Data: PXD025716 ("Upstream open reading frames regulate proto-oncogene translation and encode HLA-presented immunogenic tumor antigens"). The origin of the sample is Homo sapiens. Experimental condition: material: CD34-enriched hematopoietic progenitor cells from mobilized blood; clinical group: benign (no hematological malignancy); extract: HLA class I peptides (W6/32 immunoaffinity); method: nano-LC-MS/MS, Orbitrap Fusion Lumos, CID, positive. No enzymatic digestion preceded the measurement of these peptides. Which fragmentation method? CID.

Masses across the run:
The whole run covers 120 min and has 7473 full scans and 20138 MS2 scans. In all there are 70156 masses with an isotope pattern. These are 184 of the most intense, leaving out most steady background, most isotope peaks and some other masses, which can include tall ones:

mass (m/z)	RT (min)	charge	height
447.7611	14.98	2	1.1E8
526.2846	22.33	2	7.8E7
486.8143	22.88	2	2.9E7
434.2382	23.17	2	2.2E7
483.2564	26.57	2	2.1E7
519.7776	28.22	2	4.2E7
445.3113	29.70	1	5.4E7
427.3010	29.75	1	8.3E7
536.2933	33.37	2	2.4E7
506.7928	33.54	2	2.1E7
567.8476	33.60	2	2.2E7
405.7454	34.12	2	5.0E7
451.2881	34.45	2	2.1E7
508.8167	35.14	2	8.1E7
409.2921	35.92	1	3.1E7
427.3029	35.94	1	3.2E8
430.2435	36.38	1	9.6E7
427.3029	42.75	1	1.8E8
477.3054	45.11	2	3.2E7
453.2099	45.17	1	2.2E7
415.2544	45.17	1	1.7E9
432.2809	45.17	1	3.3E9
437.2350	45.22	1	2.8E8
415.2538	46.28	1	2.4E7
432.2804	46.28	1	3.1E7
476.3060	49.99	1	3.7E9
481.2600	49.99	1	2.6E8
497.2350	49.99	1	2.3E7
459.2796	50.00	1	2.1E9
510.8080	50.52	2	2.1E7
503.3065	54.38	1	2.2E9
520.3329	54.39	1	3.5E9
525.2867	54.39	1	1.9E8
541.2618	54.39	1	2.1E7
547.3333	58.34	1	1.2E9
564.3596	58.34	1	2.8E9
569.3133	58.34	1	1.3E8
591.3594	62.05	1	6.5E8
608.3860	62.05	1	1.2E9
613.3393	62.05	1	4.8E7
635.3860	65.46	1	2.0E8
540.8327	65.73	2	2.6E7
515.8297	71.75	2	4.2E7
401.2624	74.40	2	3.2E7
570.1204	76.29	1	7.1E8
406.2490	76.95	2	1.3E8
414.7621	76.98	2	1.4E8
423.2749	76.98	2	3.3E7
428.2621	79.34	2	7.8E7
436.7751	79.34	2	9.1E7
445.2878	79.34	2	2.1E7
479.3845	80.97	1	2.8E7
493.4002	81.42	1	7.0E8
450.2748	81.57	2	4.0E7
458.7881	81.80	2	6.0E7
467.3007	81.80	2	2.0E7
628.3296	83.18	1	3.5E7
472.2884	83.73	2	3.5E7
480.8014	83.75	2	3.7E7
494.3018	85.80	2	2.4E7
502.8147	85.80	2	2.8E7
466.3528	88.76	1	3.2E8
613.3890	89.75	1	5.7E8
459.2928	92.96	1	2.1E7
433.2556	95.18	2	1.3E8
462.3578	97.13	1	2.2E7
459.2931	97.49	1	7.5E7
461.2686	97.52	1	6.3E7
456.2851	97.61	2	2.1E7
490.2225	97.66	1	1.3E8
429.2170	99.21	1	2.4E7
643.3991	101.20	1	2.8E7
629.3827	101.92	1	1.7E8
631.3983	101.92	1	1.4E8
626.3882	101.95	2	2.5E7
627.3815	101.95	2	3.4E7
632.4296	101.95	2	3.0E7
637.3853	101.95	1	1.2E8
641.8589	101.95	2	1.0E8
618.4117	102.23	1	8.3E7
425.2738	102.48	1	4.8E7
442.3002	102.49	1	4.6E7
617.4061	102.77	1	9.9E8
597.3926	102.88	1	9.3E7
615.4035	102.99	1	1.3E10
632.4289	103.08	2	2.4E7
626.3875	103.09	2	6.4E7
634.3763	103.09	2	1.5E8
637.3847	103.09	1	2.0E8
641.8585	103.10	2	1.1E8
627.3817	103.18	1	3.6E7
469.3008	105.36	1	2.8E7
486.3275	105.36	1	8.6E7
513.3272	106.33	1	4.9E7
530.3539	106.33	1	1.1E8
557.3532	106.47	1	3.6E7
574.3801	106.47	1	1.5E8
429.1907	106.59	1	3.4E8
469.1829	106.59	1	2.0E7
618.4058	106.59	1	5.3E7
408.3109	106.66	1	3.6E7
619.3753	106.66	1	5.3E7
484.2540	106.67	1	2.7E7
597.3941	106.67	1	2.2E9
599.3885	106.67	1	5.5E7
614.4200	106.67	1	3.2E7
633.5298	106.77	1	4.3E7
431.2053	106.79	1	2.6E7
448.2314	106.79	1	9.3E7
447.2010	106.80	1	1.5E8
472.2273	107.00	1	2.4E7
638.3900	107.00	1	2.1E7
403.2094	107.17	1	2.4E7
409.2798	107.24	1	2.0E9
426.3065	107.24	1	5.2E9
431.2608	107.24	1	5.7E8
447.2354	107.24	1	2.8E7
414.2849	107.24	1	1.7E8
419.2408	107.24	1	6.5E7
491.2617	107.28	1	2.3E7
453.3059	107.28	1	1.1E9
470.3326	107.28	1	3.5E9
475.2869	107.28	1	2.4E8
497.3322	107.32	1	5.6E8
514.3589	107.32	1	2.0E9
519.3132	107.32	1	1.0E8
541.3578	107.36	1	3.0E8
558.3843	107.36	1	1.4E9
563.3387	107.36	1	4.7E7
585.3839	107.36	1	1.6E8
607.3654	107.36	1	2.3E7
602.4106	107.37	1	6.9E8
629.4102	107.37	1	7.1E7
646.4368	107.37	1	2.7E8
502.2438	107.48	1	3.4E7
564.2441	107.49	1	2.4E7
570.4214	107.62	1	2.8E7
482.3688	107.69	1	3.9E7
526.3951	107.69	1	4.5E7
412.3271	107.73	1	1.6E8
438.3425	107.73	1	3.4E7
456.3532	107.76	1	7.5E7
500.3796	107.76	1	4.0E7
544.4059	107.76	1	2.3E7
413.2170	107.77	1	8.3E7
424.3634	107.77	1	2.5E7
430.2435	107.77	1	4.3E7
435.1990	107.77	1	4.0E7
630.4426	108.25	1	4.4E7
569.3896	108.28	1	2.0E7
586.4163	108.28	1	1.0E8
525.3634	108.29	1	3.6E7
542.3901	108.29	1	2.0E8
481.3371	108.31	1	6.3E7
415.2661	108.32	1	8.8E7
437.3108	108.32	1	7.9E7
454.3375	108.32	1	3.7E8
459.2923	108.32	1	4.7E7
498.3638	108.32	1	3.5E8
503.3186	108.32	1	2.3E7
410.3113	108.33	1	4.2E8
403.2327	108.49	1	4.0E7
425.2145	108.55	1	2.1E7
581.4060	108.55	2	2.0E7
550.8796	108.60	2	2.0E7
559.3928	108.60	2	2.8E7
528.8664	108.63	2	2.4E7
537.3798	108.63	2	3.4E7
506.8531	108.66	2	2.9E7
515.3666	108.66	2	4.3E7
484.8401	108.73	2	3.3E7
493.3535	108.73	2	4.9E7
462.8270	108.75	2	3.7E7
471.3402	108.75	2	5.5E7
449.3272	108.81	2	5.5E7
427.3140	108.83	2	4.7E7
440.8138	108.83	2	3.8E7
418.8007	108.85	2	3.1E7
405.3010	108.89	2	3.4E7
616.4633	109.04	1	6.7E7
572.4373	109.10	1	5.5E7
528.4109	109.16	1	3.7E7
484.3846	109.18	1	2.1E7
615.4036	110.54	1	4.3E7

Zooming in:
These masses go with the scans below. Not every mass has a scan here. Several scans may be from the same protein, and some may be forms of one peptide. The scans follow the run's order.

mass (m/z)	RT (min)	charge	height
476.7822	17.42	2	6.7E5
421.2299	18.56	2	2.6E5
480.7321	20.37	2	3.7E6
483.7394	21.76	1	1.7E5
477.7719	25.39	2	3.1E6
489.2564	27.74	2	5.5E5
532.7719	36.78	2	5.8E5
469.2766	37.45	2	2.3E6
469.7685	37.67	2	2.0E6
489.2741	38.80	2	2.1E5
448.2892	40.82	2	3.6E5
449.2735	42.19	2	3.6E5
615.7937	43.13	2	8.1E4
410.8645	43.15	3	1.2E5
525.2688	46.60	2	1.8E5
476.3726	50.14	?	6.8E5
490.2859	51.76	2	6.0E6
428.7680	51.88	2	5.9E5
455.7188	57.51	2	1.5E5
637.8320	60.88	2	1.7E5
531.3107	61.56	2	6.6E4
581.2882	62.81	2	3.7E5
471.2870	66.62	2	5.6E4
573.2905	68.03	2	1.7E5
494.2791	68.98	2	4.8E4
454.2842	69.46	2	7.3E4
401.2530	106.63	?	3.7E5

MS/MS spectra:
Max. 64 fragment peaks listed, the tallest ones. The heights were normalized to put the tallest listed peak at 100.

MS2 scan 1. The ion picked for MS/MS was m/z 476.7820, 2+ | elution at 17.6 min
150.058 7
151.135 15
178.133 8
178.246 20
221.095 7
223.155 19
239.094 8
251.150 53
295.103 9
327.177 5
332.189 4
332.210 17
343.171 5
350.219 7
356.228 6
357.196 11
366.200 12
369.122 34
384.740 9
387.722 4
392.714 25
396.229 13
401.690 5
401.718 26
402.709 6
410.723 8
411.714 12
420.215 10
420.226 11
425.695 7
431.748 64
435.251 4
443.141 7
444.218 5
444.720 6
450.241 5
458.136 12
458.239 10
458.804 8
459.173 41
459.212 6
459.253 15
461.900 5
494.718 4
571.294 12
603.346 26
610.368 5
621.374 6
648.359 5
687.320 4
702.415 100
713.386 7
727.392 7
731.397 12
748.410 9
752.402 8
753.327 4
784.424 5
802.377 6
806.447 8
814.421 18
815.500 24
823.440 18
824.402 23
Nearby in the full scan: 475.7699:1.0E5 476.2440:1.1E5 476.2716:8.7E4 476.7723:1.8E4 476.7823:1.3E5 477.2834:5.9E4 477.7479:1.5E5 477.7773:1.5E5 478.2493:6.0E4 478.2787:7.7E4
Peak annotations:
ion	m/z
y6	603.346
y7 +V	702.415
y8 +L	815.500
b2 +HL	251.150
b3 +V	350.219
b6 +SAI	621.374
b8 +GQ	806.447
b3-H2O	332.210
a2	223.155
Top candidate: HLVSAIGQK (confident, 99%)
Source protein: Cleavage and polyadenylation specificity factor subunit 1 (CPSF1, Q10570)
Further peaks fit a co-eluting peptide: HSRPPGVAM (2+), giving y1 150.058, y2 221.095, y6 571.294, y7 727.392, b7 731.397, y8 814.421

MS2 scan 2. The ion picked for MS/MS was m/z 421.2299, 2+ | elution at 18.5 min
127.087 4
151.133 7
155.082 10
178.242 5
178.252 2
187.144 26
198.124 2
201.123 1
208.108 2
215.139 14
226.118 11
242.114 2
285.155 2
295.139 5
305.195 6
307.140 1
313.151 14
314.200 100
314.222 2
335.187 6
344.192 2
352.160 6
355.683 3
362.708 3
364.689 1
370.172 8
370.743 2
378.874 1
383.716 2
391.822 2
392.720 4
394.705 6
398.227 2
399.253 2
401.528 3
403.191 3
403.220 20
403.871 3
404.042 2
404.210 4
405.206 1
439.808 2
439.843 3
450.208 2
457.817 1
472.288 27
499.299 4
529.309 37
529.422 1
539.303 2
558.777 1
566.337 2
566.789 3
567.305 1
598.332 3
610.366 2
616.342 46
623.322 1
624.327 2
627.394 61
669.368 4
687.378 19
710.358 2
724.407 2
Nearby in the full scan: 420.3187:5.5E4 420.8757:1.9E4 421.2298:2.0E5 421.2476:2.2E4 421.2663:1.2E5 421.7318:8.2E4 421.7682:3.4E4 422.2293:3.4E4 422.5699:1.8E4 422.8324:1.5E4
Peak annotations:
ion	m/z
y4	472.288
y5 +G	529.309
y6 +S	616.342
y7 +A	687.378
y7²⁺	344.192
y8²⁺ +P	392.720
b2 +GP	155.082
b3 +A	226.118
b4 +S	313.151
b5 +G	370.172
b7 +PR	623.322
b8 +S	710.358
b8²⁺	355.683
y2-H2O	201.123
y6-H2O	598.332
y7-H2O	669.368
y7-H2O²⁺	335.187
y8-H2O²⁺	383.716
b3-H2O	208.108
b4-H2O	295.139
b5-H2O	352.160
a2	127.087
a3	198.124
a4	285.155
int SGP	242.114
Top candidate: GPASGPRSL (confident, 99%)
Source protein: Probable inactive tRNA-specific adenosine deaminase-like protein 3 (ADAT3, Q96EY9)

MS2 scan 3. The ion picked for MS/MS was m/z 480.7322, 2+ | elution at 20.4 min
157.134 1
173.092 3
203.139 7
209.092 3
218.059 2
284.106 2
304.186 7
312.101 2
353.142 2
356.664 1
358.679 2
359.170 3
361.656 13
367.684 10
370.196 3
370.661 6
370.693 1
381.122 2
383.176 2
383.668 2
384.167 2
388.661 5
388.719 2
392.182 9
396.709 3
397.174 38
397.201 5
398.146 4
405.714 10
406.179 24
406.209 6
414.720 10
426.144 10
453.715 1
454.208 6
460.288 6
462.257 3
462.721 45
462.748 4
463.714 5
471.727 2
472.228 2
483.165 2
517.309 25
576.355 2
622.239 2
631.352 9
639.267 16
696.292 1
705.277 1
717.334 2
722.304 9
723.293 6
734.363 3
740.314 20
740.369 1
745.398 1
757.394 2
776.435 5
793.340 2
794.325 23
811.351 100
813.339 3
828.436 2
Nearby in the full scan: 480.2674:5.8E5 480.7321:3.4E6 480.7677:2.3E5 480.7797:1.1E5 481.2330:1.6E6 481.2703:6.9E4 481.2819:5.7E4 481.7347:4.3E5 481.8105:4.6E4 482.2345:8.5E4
Peak annotations:
ion	m/z
y2 +AL	203.139
y3 +T	304.186
y4 +R	460.288
y5 +G	517.309
y6 +N	631.352
y7 +C	734.363
y7²⁺	367.684
y7-NH3	717.334
y7-H2O²⁺	358.679
y7-NH3²⁺	359.170
b2-H2O	209.092
b3-H2O	312.101
b4-H2O	426.144
b5-H2O	483.165
b6-H2O	639.267
b7-H2O	740.314
b7-H2O²⁺	370.661
b8-H2O	811.351
b8-H2O²⁺	406.179
p-H2O²⁺	471.727
int TA	173.092
int CN	218.059
p-H2O²⁺ iso1	472.228
Top candidate: EPCNGRTAL (confident, 99%)
Source protein: NF-kappa-B inhibitor alpha (NFKBIA, P25963)

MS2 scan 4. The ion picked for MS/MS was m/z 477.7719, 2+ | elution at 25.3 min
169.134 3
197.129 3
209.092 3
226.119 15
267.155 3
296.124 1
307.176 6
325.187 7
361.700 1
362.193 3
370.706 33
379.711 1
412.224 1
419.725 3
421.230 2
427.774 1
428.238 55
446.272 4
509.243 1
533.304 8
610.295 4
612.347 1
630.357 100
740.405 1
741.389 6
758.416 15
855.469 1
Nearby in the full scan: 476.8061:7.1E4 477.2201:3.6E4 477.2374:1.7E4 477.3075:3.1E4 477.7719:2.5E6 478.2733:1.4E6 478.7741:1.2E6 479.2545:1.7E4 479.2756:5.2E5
Peak annotations:
ion	m/z
y4	446.272
y5 +S	533.304
y5²⁺	267.155
y6 +P	630.357
y7 +Q	758.416
y7²⁺	379.711
y8 +P	855.469
y8²⁺	428.238
b2 +VP	197.129
b3 +Q	325.187
b7²⁺	361.700
b8²⁺ +T	412.224
y6-H2O	612.347
y7-H2O	740.405
y7-NH3	741.389
y7-H2O²⁺	370.706
y8-NH3²⁺	419.725
b3-H2O	307.176
a2	169.134
int PQ	226.119
Top candidate: VPQPSGRTL (confident, 99%)
Source protein: Nuclear factor of activated T-cells, cytoplasmic 1 (NFATC1, O95644)

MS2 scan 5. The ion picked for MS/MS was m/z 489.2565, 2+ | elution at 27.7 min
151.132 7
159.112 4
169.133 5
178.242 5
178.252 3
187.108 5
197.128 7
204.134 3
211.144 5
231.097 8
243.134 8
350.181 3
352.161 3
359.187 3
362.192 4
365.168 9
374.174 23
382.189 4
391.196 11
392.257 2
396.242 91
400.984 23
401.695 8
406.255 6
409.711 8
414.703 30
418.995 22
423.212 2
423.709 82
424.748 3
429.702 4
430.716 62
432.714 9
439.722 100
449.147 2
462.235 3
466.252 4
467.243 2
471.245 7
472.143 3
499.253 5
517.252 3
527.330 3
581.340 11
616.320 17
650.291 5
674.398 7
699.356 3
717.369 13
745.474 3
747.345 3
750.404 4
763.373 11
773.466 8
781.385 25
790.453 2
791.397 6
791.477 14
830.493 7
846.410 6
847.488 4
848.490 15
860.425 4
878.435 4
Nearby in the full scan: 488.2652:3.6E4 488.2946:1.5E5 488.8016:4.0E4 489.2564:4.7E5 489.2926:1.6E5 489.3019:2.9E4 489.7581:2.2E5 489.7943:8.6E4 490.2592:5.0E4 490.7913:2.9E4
Peak annotations:
ion	m/z
y3 +TEL	362.192
y4 +H	499.253
y7 +GPQ	781.385
y7²⁺	391.196
y8 +P	878.435
y8²⁺	439.722
b2 +VP	197.128
b6	616.320
b7 +T	717.369
b7²⁺	359.187
b8 +E	846.410
b8²⁺	423.709
y2-H2O	243.134
y7-H2O	763.373
y7-H2O²⁺	382.189
y8-H2O	860.425
y8-H2O²⁺	430.716
b5-NH3	462.235
b7-H2O	699.356
b7-H2O²⁺	350.181
b8-H2O²⁺	414.703
a2	169.133
int TE	231.097
int PGPQH	517.252
Top candidate: VPGPQHTEL (confident, 99%)
Source protein: StAR-related lipid transfer protein 8 (STARD8, Q92502)
Further peaks fit a co-eluting peptide: RVSAIFVGK (2+), giving y2 204.134, b5 527.330, b6 674.398, b7 773.466, b8 830.493

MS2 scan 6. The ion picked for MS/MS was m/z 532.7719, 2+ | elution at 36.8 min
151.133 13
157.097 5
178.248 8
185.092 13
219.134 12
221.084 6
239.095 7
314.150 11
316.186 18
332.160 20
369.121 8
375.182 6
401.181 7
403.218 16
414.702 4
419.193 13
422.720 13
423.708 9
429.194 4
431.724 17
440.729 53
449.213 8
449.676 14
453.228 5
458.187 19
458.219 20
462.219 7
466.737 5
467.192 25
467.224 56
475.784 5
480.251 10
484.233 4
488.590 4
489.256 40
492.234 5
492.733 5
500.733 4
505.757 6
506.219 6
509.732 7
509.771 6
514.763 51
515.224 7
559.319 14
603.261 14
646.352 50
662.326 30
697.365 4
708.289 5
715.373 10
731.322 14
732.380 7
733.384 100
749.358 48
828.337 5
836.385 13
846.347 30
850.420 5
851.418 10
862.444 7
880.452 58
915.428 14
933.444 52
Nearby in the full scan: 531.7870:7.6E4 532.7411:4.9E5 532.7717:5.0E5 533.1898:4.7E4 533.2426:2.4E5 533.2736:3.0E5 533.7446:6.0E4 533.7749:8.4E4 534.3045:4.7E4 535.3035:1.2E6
Peak annotations:
ion	m/z
y2 +SL	219.134
y3 +P	316.186
y4 +S	403.218
y5 +R	559.319
y6 +S	646.352
y7 +S	733.384
y8 +F	880.452
y8²⁺	440.729
y9²⁺ +P	489.256
b2 +SP	185.092
b3 +F	332.160
b4 +S	419.193
b5 +S	506.219
b6 +R	662.326
b7 +S	749.358
b7²⁺	375.182
b8²⁺ +P	423.708
b9 +S	933.444
b9²⁺	467.224
y7-H2O	715.373
y8-H2O	862.444
y8-H2O²⁺	431.724
y9-H2O²⁺	480.251
b3-H2O	314.150
b4-H2O	401.181
b8-H2O²⁺	414.702
b9-H2O	915.428
b9-H2O²⁺	458.219
a2	157.097
Top candidate: SPFSSRSPSL (confident, 99%)
Source protein: ETS domain-containing protein Elk-3 (ELK3, P41970)
Further peaks fit a co-eluting peptide: MPKMDQDSL (2+), giving y4 462.219, b5 603.261, y6 708.289, b6 731.322, y7 836.385, b7 846.347

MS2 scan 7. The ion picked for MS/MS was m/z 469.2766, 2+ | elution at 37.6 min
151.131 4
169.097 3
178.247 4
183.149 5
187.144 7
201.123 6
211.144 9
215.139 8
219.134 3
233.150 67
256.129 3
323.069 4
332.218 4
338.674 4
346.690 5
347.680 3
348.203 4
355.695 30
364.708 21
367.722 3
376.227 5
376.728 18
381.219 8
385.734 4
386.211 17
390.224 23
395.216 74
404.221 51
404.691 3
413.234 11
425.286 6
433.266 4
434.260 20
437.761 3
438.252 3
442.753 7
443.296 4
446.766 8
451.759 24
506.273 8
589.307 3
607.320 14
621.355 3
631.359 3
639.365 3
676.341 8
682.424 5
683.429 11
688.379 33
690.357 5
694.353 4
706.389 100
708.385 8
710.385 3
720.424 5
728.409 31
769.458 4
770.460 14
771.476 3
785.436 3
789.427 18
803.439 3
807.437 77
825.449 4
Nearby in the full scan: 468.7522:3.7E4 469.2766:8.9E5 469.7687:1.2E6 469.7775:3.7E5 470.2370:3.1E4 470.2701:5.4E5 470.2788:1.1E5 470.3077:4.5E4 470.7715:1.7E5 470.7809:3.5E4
Peak annotations:
ion	m/z
b2 +LP	211.144
b3 +H	348.203
b5 +SA	506.273
b6 +T	607.320
b7 +V	706.389
b8 +T	807.437
b8²⁺	404.221
b6-H2O	589.307
b7-H2O	688.379
b8-H2O	789.427
b8-H2O²⁺	395.216
a2	183.149
int TV	201.123
Top candidate: LPHSATVTL-(amid) (confident, 99%)
Source protein: TBC1 domain family member 22A (TBC1D22A, Q8WUA7)
Further peaks fit a co-eluting peptide: APSPRPLSL (2+), giving b2 169.097, y2 219.134, b3 256.129, y3 332.218, y6 682.424, y7 769.458

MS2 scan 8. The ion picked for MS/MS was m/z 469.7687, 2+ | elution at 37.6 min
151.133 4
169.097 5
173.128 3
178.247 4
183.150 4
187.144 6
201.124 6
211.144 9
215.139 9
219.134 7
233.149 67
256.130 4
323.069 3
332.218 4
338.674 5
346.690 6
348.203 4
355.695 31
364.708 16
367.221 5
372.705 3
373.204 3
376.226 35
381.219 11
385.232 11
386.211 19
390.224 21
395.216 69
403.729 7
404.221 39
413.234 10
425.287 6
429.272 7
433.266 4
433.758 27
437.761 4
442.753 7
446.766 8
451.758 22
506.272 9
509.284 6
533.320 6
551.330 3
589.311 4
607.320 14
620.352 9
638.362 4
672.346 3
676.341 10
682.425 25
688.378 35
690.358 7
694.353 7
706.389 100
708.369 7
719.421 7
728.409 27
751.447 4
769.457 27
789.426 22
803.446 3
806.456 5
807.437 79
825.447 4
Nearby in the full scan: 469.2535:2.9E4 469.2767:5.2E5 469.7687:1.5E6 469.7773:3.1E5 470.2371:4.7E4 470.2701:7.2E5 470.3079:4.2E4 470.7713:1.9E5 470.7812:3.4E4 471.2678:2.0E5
Against scan 7, the neutral mass is about 0.98 Da heavier. Shared peaks include scan 7's b2, b3, b5, b6, b7, b8 and b8²⁺.
Peak annotations:
ion	m/z
y2 +TL	233.149
y3 +V	332.218
y4 +T	433.266
y8	825.447
b2 +LP	211.144
b3 +H	348.203
b5 +SA	506.272
b6 +T	607.320
b7 +V	706.389
b8 +T	807.437
b8²⁺	404.221
y2-H2O	215.139
y7-H2O²⁺	355.695
b6-H2O	589.311
b7-H2O	688.378
b8-H2O	789.426
b8-H2O²⁺	395.216
a2	183.150
int TV-CO	173.128
int TV	201.124
Top candidate: LPHSATVTL (confident, 99%)
Source protein: TBC1 domain family member 22A (TBC1D22A, Q8WUA7)
Further peaks fit a co-eluting peptide: APSPRPLSL (2+), giving b2 169.097, y2 219.134, b3 256.130, y4 429.272, b5 509.284, y6 682.425, b7 719.421, y7 769.457, b8 806.456

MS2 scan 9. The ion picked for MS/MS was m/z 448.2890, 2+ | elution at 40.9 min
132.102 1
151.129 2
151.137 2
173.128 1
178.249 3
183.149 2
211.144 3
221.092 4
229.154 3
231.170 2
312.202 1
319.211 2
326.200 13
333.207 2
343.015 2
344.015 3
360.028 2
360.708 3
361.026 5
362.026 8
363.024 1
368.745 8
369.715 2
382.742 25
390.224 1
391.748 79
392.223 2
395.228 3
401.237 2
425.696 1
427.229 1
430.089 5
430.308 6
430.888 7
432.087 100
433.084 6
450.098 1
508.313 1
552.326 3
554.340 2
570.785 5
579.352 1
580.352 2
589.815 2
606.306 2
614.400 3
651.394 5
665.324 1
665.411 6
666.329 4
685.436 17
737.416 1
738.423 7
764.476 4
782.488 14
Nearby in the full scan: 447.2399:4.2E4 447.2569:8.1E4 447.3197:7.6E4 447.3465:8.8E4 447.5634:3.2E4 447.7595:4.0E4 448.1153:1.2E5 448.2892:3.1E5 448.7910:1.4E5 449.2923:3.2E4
Peak annotations:
ion	m/z
y1 +L	132.102
y2 +V	231.170
y5 +NRI	614.400
y6 +A	685.436
y7 +P	782.488
y7²⁺	391.748
b2 +IP	211.144
b5 +ANR	552.326
b6 +I	665.411
b6²⁺	333.207
b7 +V	764.476
b7²⁺	382.742
a2	183.149
int PANRIV	651.394
Top candidate: IPANRIVL (confident, 99%)
Source protein: Acyl-protein thioesterase 2 (LYPLA2, O95372)

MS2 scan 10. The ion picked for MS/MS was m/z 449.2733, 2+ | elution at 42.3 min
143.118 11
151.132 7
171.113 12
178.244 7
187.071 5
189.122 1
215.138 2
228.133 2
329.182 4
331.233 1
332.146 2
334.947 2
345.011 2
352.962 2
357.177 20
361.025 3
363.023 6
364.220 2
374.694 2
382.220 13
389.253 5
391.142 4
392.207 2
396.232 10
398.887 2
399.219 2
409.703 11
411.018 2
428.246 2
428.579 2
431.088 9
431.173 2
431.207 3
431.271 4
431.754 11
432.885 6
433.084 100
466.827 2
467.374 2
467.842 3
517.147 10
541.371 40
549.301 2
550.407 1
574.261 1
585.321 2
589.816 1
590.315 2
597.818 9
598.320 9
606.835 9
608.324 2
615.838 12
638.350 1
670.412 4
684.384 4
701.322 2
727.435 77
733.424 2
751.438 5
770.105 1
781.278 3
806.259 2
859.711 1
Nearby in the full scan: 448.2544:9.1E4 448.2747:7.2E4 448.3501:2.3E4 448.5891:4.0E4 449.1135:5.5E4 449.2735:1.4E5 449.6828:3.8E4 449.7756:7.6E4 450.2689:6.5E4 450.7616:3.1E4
Peak annotations:
ion	m/z
y3 +ALK	331.233
y5 +PL	541.371
y6 +E	670.412
y7 +G	727.435
y7²⁺	364.220
b2 +GL	171.113
b3 +G	228.133
b4 +E	357.177
b7 +PLA	638.350
b8 +L	751.438
b6-H2O	549.301
b8-H2O	733.424
a2	143.118
a4	329.182
Top candidate: GLGEPLALK (confident, 99%)
Source protein: Nurim (NRM, Q8IXM6)

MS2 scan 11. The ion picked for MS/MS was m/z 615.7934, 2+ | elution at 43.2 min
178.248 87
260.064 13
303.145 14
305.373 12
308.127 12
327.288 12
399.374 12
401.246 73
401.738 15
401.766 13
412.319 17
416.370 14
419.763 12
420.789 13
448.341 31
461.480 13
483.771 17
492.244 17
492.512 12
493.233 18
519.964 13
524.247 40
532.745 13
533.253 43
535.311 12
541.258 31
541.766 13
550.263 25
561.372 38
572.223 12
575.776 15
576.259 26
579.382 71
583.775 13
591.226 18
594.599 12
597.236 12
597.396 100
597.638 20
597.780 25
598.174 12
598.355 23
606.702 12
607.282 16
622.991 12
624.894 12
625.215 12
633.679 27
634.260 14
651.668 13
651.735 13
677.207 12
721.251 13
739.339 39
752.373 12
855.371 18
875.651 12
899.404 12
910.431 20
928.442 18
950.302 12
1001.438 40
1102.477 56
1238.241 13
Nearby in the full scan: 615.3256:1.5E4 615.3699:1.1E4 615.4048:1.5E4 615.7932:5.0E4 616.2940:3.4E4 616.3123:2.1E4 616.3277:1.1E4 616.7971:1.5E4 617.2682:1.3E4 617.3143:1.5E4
Peak annotations:
ion	m/z
y2 +HF	303.145
y6	739.339
y8 +FD	1001.438
y9 +T	1102.477
b4	492.244
b8	928.442
b9²⁺ +H	533.253
b8-H2O	910.431
b9-H2O²⁺	524.247
p-NH3²⁺	607.282
Top candidate: KTFDTTFSHF (confident, 99%)
Source protein: Nuclear receptor subfamily 1 group I member 2 (NR1I2, O75469)

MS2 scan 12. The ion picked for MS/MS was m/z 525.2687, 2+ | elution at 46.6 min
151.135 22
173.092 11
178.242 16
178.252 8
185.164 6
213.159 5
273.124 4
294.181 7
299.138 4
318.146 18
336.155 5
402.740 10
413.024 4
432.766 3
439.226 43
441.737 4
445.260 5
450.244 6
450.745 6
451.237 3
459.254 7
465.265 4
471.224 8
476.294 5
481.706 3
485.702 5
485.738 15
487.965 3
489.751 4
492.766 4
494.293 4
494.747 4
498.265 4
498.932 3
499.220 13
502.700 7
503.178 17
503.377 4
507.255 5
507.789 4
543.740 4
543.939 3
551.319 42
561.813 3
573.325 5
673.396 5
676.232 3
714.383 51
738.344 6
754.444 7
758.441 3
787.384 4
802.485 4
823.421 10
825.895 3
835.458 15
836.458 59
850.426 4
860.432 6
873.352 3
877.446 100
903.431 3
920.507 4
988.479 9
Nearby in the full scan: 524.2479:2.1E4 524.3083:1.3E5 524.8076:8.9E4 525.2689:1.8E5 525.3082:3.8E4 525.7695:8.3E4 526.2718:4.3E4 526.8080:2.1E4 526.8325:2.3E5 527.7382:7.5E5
Peak annotations:
ion	m/z
y2 +FK	294.181
y4 +SL	494.293
y5 +G	551.319
y6 +Y	714.383
y7 +Y	877.446
y7²⁺	439.226
y8²⁺ +T	489.751
b2 +AT	173.092
b3 +Y	336.155
b4 +Y	499.220
b8	903.431
b3-H2O	318.146
b7-H2O	738.344
a4	471.224
Top candidate: ATYYGSLFK (confident, 99%)
Source protein: Ribosomal oxygenase 2 (RIOX2, Q8IUF8)

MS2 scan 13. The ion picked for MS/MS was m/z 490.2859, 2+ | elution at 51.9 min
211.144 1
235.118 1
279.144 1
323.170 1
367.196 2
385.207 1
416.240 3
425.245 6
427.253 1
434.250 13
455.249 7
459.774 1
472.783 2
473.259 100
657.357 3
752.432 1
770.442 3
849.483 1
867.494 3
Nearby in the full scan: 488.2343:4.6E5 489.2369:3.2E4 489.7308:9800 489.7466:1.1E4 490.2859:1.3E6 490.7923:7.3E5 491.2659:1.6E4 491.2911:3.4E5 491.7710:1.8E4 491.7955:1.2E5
Peak annotations: no assignments
Top candidate: no confident match

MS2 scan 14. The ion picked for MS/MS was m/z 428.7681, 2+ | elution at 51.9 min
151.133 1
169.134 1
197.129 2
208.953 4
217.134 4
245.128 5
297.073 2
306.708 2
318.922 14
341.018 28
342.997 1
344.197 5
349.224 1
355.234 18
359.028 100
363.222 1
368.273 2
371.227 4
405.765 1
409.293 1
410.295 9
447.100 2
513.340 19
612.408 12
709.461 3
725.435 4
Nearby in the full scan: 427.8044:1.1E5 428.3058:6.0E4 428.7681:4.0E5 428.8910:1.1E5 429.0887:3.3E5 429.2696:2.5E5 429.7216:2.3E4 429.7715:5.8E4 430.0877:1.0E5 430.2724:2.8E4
Peak annotations:
ion	m/z
y5	513.340
y6 +V	612.408
y6²⁺	306.708
y7 +P	709.461
y7²⁺	355.234
b2 +FP	245.128
b3 +V	344.197
b7	725.435
b7²⁺	363.222
a2	217.134
Top candidate: FPVPKGVL (confident, 99%)
Source protein: Extended synaptotagmin-2 (ESYT2, A0FGR8)

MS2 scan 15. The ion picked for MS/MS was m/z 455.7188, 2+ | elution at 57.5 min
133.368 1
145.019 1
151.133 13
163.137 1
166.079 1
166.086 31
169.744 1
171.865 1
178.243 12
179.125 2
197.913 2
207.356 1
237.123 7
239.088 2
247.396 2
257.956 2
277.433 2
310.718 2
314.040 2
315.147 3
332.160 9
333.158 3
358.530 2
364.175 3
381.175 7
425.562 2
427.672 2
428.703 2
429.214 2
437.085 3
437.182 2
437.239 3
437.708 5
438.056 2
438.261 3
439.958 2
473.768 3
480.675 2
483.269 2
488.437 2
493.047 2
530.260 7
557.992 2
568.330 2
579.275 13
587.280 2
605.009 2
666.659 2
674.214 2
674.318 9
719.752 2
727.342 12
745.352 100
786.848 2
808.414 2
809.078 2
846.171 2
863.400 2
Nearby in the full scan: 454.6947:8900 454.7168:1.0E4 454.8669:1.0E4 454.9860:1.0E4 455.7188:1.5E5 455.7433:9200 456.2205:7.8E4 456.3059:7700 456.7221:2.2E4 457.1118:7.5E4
Peak annotations:
ion	m/z
y1 +F	166.086
y2 +A	237.123
y4 +GS	381.175
y6 +PT	579.275
b3 +SPF	332.160
b4 +P	429.214
b5 +T	530.260
b6 +G	587.280
b7 +S	674.318
b8 +A	745.352
b8-H2O	727.342
Top candidate: SPFPTGSAF (confident, 99%)
Source protein: Integrin alpha-IIb (ITGA2B, P08514)

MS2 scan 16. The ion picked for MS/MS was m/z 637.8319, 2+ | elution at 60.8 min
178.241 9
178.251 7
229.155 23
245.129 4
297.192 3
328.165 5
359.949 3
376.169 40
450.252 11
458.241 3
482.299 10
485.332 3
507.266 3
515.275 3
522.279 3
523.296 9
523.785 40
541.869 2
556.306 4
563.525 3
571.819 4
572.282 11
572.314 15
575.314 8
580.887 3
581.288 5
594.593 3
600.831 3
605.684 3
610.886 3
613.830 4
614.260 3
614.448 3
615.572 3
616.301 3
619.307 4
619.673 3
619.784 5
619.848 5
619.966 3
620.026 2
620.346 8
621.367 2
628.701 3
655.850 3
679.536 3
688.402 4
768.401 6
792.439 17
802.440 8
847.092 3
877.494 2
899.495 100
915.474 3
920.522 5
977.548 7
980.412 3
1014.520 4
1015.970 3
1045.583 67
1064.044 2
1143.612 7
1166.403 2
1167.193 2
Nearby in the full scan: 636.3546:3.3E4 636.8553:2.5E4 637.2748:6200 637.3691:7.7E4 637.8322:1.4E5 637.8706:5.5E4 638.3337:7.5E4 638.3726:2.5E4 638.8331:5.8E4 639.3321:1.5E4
Peak annotations:
ion	m/z
y5	575.314
y6 +I	688.402
y7 +N	802.440
y8 +P	899.495
y8²⁺	450.252
y9²⁺ +F	523.785
y10 +P	1143.612
y10²⁺	572.314
b3 +MPF	376.169
b9	1014.520
b10²⁺ +E	572.282
y9-NH3²⁺	515.275
int PF	245.129
Top candidate: MPFPNIRSAEL (confident, 99%)
Source protein: ATP-dependent DNA helicase DDX11 (DDX11, Q96FC9) (or a close relative)

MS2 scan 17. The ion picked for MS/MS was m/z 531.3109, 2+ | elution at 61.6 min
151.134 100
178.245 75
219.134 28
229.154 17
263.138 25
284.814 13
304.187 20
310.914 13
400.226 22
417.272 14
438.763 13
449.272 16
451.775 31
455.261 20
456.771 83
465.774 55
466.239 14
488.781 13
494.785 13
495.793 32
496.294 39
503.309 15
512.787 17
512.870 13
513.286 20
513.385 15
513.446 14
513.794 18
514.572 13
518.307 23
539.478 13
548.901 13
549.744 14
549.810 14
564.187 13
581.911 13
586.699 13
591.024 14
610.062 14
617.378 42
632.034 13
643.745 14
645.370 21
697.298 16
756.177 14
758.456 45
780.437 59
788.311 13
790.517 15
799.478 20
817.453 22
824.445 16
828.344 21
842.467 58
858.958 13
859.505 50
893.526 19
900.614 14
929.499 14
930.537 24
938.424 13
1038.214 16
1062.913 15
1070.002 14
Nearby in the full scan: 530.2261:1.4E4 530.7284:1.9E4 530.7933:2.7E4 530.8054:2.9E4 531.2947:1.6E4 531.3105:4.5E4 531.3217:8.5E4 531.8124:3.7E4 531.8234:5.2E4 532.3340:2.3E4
Peak annotations:
ion	m/z
y2 +PF	263.138
y4 +RV	518.307
y5 +V	617.378
y6 +Y	780.437
y7 +I	893.526
y8²⁺ +P	495.793
b7	799.478
y8²⁺ iso1	496.294
Top candidate: APIYVRVPF (fairly confident, 90%)
Source protein: Sulfotransferase 1A3 (SULT1A3, P0DMM9)

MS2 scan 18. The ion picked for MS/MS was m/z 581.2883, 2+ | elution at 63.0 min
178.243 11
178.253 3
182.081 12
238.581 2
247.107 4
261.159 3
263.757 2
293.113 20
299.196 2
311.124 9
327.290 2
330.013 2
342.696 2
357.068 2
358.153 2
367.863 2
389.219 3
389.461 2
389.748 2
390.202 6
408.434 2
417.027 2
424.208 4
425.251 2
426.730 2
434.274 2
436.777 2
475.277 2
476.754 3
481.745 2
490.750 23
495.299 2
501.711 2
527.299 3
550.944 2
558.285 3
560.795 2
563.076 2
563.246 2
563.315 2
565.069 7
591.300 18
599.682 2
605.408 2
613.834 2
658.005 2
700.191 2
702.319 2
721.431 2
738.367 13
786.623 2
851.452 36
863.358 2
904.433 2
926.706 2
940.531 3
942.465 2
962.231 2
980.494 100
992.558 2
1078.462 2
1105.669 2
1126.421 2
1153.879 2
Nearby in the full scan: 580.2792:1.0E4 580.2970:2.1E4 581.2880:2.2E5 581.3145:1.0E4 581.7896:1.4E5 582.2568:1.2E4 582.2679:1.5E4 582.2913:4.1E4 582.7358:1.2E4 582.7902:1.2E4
Peak annotations:
ion	m/z
y1 +Y	182.081
y2 +E	311.124
y3 +L	424.208
y5 +MF	702.319
b3 +KLM(ox)	389.219
b5 +AM	591.300
b6 +F	738.367
b7 +L	851.452
b8 +E	980.494
b8²⁺	490.750
y2-H2O	293.113
b5-CH4SO	527.299
b8-H2O²⁺	481.745
int FL	261.159
int FLE	390.202
Top candidate: KLM(ox)AMFLEY (confident, 98%)
Source protein: ER degradation-enhancing alpha-mannosidase-like protein 2 (EDEM2, Q9BV94)

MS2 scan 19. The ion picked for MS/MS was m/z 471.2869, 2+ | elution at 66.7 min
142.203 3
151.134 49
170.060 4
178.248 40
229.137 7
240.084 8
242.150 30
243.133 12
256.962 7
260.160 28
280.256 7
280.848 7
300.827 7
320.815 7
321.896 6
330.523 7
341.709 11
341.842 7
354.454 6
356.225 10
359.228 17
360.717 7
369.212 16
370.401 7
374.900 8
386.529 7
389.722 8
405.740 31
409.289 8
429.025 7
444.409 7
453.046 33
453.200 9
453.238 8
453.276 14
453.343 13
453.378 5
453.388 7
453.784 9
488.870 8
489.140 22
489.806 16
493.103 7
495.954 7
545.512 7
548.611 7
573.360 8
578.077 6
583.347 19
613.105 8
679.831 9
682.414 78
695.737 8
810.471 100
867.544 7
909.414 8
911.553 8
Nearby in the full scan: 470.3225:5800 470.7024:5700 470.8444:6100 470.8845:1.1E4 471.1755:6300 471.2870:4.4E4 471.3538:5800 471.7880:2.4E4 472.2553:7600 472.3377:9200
Peak annotations:
ion	m/z
y2 +QL	260.160
y3 +V	359.228
y5 +TL	573.360
b4	369.212
b6 +TL	583.347
b7 +V	682.414
b8 +Q	810.471
y2-NH3	243.133
a3	242.150
Top candidate: APTVTLVQL (fairly confident, 90%); else QIDLIVQL (doubtful, 5%)
Source protein: Cyclic AMP-responsive element-binding protein 1 (CREB1, P16220)

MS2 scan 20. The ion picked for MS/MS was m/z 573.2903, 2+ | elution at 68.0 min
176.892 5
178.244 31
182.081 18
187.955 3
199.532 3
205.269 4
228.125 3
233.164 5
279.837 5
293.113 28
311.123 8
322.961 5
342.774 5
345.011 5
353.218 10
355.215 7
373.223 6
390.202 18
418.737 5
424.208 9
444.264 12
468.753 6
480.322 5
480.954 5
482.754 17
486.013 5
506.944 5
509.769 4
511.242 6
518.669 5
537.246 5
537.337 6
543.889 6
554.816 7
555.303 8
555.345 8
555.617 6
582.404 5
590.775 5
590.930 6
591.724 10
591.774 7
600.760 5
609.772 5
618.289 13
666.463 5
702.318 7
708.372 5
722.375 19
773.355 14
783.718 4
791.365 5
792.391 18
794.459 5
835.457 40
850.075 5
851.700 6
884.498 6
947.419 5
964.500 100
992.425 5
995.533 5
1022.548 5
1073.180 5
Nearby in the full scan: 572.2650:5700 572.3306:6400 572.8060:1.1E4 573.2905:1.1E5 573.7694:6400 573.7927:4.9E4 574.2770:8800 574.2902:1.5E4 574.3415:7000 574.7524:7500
Compared with scan 18, the neutral mass is about 16.00 Da lighter. Recurring here: scan 18's y1, y2, y3 and y5. Moved by the same mass, divided by the ion's charge: that scan's b3 to 373.223, b6 to 722.375, b7 to 835.457, b8 to 964.500, b8²⁺ to 482.754.
Peak annotations:
ion	m/z
y1 +Y	182.081
y2 +E	311.123
y3 +L	424.208
y5 +MF	702.318
y6 +A	773.355
b3 +KLM	373.223
b4 +A	444.264
b6 +MF	722.375
b7 +L	835.457
b8 +E	964.500
b8²⁺	482.754
y2-H2O	293.113
b3-H2O	355.215
int FLE	390.202
Top candidate: KLMAMFLEY (confident, 99%)
Source protein: ER degradation-enhancing alpha-mannosidase-like protein 2 (EDEM2, Q9BV94)

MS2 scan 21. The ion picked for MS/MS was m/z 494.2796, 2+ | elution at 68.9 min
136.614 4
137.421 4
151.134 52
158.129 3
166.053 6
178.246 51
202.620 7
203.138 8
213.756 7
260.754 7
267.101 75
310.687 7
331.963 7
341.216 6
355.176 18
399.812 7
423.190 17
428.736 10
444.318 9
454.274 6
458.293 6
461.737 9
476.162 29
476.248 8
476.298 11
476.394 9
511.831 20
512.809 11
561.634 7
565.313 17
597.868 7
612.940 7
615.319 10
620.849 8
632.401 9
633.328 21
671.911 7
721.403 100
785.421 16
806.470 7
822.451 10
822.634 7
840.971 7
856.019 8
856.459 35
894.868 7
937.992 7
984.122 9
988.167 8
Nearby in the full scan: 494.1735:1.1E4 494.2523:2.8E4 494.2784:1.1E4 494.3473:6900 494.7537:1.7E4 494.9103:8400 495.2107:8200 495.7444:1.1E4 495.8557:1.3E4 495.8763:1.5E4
Peak annotations:
ion	m/z
y2 +AL	203.138
y4 +KL	444.318
y6 +TS	632.401
b7	785.421
b8 +A	856.459
b8²⁺	428.736
Top candidate: (pyro)-QPFTSKLAL (fairly confident, 90%)
Source protein: ER degradation-enhancing alpha-mannosidase-like protein 2 (EDEM2, Q9BV94)
Further peaks fit a co-eluting peptide: APWPIGVTM(ox) (2+), giving y1 166.053, y2 267.101, b3 355.176, y4 423.190, b5 565.313, y6 633.328, b7 721.403, b8 822.451

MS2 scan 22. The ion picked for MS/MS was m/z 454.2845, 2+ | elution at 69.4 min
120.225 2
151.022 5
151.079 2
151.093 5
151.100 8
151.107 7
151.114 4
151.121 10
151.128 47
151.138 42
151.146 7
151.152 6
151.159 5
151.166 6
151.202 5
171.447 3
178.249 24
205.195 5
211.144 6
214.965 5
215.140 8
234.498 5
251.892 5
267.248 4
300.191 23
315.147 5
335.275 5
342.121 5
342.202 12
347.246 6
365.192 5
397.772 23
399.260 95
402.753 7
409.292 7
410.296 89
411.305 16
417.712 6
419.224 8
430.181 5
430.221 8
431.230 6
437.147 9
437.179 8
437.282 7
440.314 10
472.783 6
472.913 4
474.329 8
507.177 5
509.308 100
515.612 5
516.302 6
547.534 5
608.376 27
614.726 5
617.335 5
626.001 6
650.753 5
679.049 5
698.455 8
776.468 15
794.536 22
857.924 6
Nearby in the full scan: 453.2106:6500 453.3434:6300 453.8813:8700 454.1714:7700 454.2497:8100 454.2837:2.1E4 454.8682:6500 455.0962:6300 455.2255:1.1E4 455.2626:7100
Peak annotations:
ion	m/z
y3 +PAL	300.191
y4 +V	399.260
b2 +LP	211.144
b5 +QGI	509.308
b6 +V	608.376
b8 +PA	776.468
Top candidate: LPQGIVPAL (fairly confident, 85%); else VPAAGLVPAL (doubtful, 5%)
Source protein: Transmembrane and coiled-coil domain-containing protein 6 (TMCO6, Q96DC7)

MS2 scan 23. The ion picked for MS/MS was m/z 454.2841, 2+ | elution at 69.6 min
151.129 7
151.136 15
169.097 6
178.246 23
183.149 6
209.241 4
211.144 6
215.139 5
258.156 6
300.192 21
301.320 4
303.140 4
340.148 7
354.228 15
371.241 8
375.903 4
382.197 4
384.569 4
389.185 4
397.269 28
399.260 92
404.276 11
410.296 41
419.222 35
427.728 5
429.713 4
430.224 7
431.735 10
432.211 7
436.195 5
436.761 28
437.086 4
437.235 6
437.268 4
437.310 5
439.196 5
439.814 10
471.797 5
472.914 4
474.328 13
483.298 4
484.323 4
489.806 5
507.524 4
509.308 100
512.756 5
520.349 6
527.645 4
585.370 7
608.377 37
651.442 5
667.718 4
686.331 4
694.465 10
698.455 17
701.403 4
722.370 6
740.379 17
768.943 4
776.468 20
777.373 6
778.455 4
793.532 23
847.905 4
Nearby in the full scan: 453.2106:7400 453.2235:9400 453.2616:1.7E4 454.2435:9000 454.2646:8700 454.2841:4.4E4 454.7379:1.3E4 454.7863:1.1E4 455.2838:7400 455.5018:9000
Same precursor as scan 22 and at about the same time. The peaks in common include that scan's b2, b5, b6, b8, y3 and y4.
Peak annotations:
ion	m/z
y3 +PAL	300.192
y4 +V	399.260
b2 +LP	211.144
b5 +QGI	509.308
b6 +V	608.377
b8 +PA	776.468
a2	183.149
Top candidate: LPQGIVPAL (leaning, 80%); else VPAAGLVPAL (doubtful, 15%)
Source protein: Transmembrane and coiled-coil domain-containing protein 6 (TMCO6, Q96DC7), if the peptide is right

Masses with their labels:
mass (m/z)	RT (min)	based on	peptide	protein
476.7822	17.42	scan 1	HLVSAIGQK	CPSF1
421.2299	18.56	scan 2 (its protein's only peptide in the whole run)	GPASGPRSL	ADAT3 (rests on one peptide)
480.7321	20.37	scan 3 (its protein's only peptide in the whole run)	EPCNGRTAL	NFKBIA (rests on one peptide)
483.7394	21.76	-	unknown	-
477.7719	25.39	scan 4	VPQPSGRTL	NFATC1
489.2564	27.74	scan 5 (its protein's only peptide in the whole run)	VPGPQHTEL	STARD8 (rests on one peptide)
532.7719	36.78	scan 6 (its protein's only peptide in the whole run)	SPFSSRSPSL	ELK3 (rests on one peptide)
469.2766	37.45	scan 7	LPHSATVTL-(amid)	TBC1D22A
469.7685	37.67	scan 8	LPHSATVTL	TBC1D22A
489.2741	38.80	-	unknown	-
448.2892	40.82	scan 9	IPANRIVL	LYPLA2
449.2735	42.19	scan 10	GLGEPLALK	NRM
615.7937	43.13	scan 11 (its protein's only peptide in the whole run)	KTFDTTFSHF	NR1I2 (rests on one peptide)
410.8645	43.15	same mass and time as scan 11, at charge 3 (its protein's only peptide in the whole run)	KTFDTTFSHF	NR1I2 (rests on one peptide)
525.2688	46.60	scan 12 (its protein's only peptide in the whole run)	ATYYGSLFK	RIOX2 (rests on one peptide)
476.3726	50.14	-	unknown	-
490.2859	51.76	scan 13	unknown	-
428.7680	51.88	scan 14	FPVPKGVL	ESYT2
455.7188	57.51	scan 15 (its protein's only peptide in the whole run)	SPFPTGSAF	ITGA2B (rests on one peptide)
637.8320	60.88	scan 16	MPFPNIRSAEL	DDX11 (or a close relative)
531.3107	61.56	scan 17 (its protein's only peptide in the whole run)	APIYVRVPF	SULT1A3 (rests on one peptide)
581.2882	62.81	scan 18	KLM(ox)AMFLEY	EDEM2
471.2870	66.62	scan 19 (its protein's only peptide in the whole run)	APTVTLVQL	CREB1 (rests on one peptide)
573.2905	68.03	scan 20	KLMAMFLEY	EDEM2
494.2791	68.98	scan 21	(pyro)-QPFTSKLAL	EDEM2
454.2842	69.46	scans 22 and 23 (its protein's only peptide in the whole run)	LPQGIVPAL	TMCO6 (rests on one peptide)
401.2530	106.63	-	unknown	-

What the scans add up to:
- Scans 18, 20 and 21: 2 peptides of ER degradation-enhancing alpha-mannosidase-like protein 2 (EDEM2, Q9BV94). These scans cover residues 275-283 and 561-569 of its 578 residues.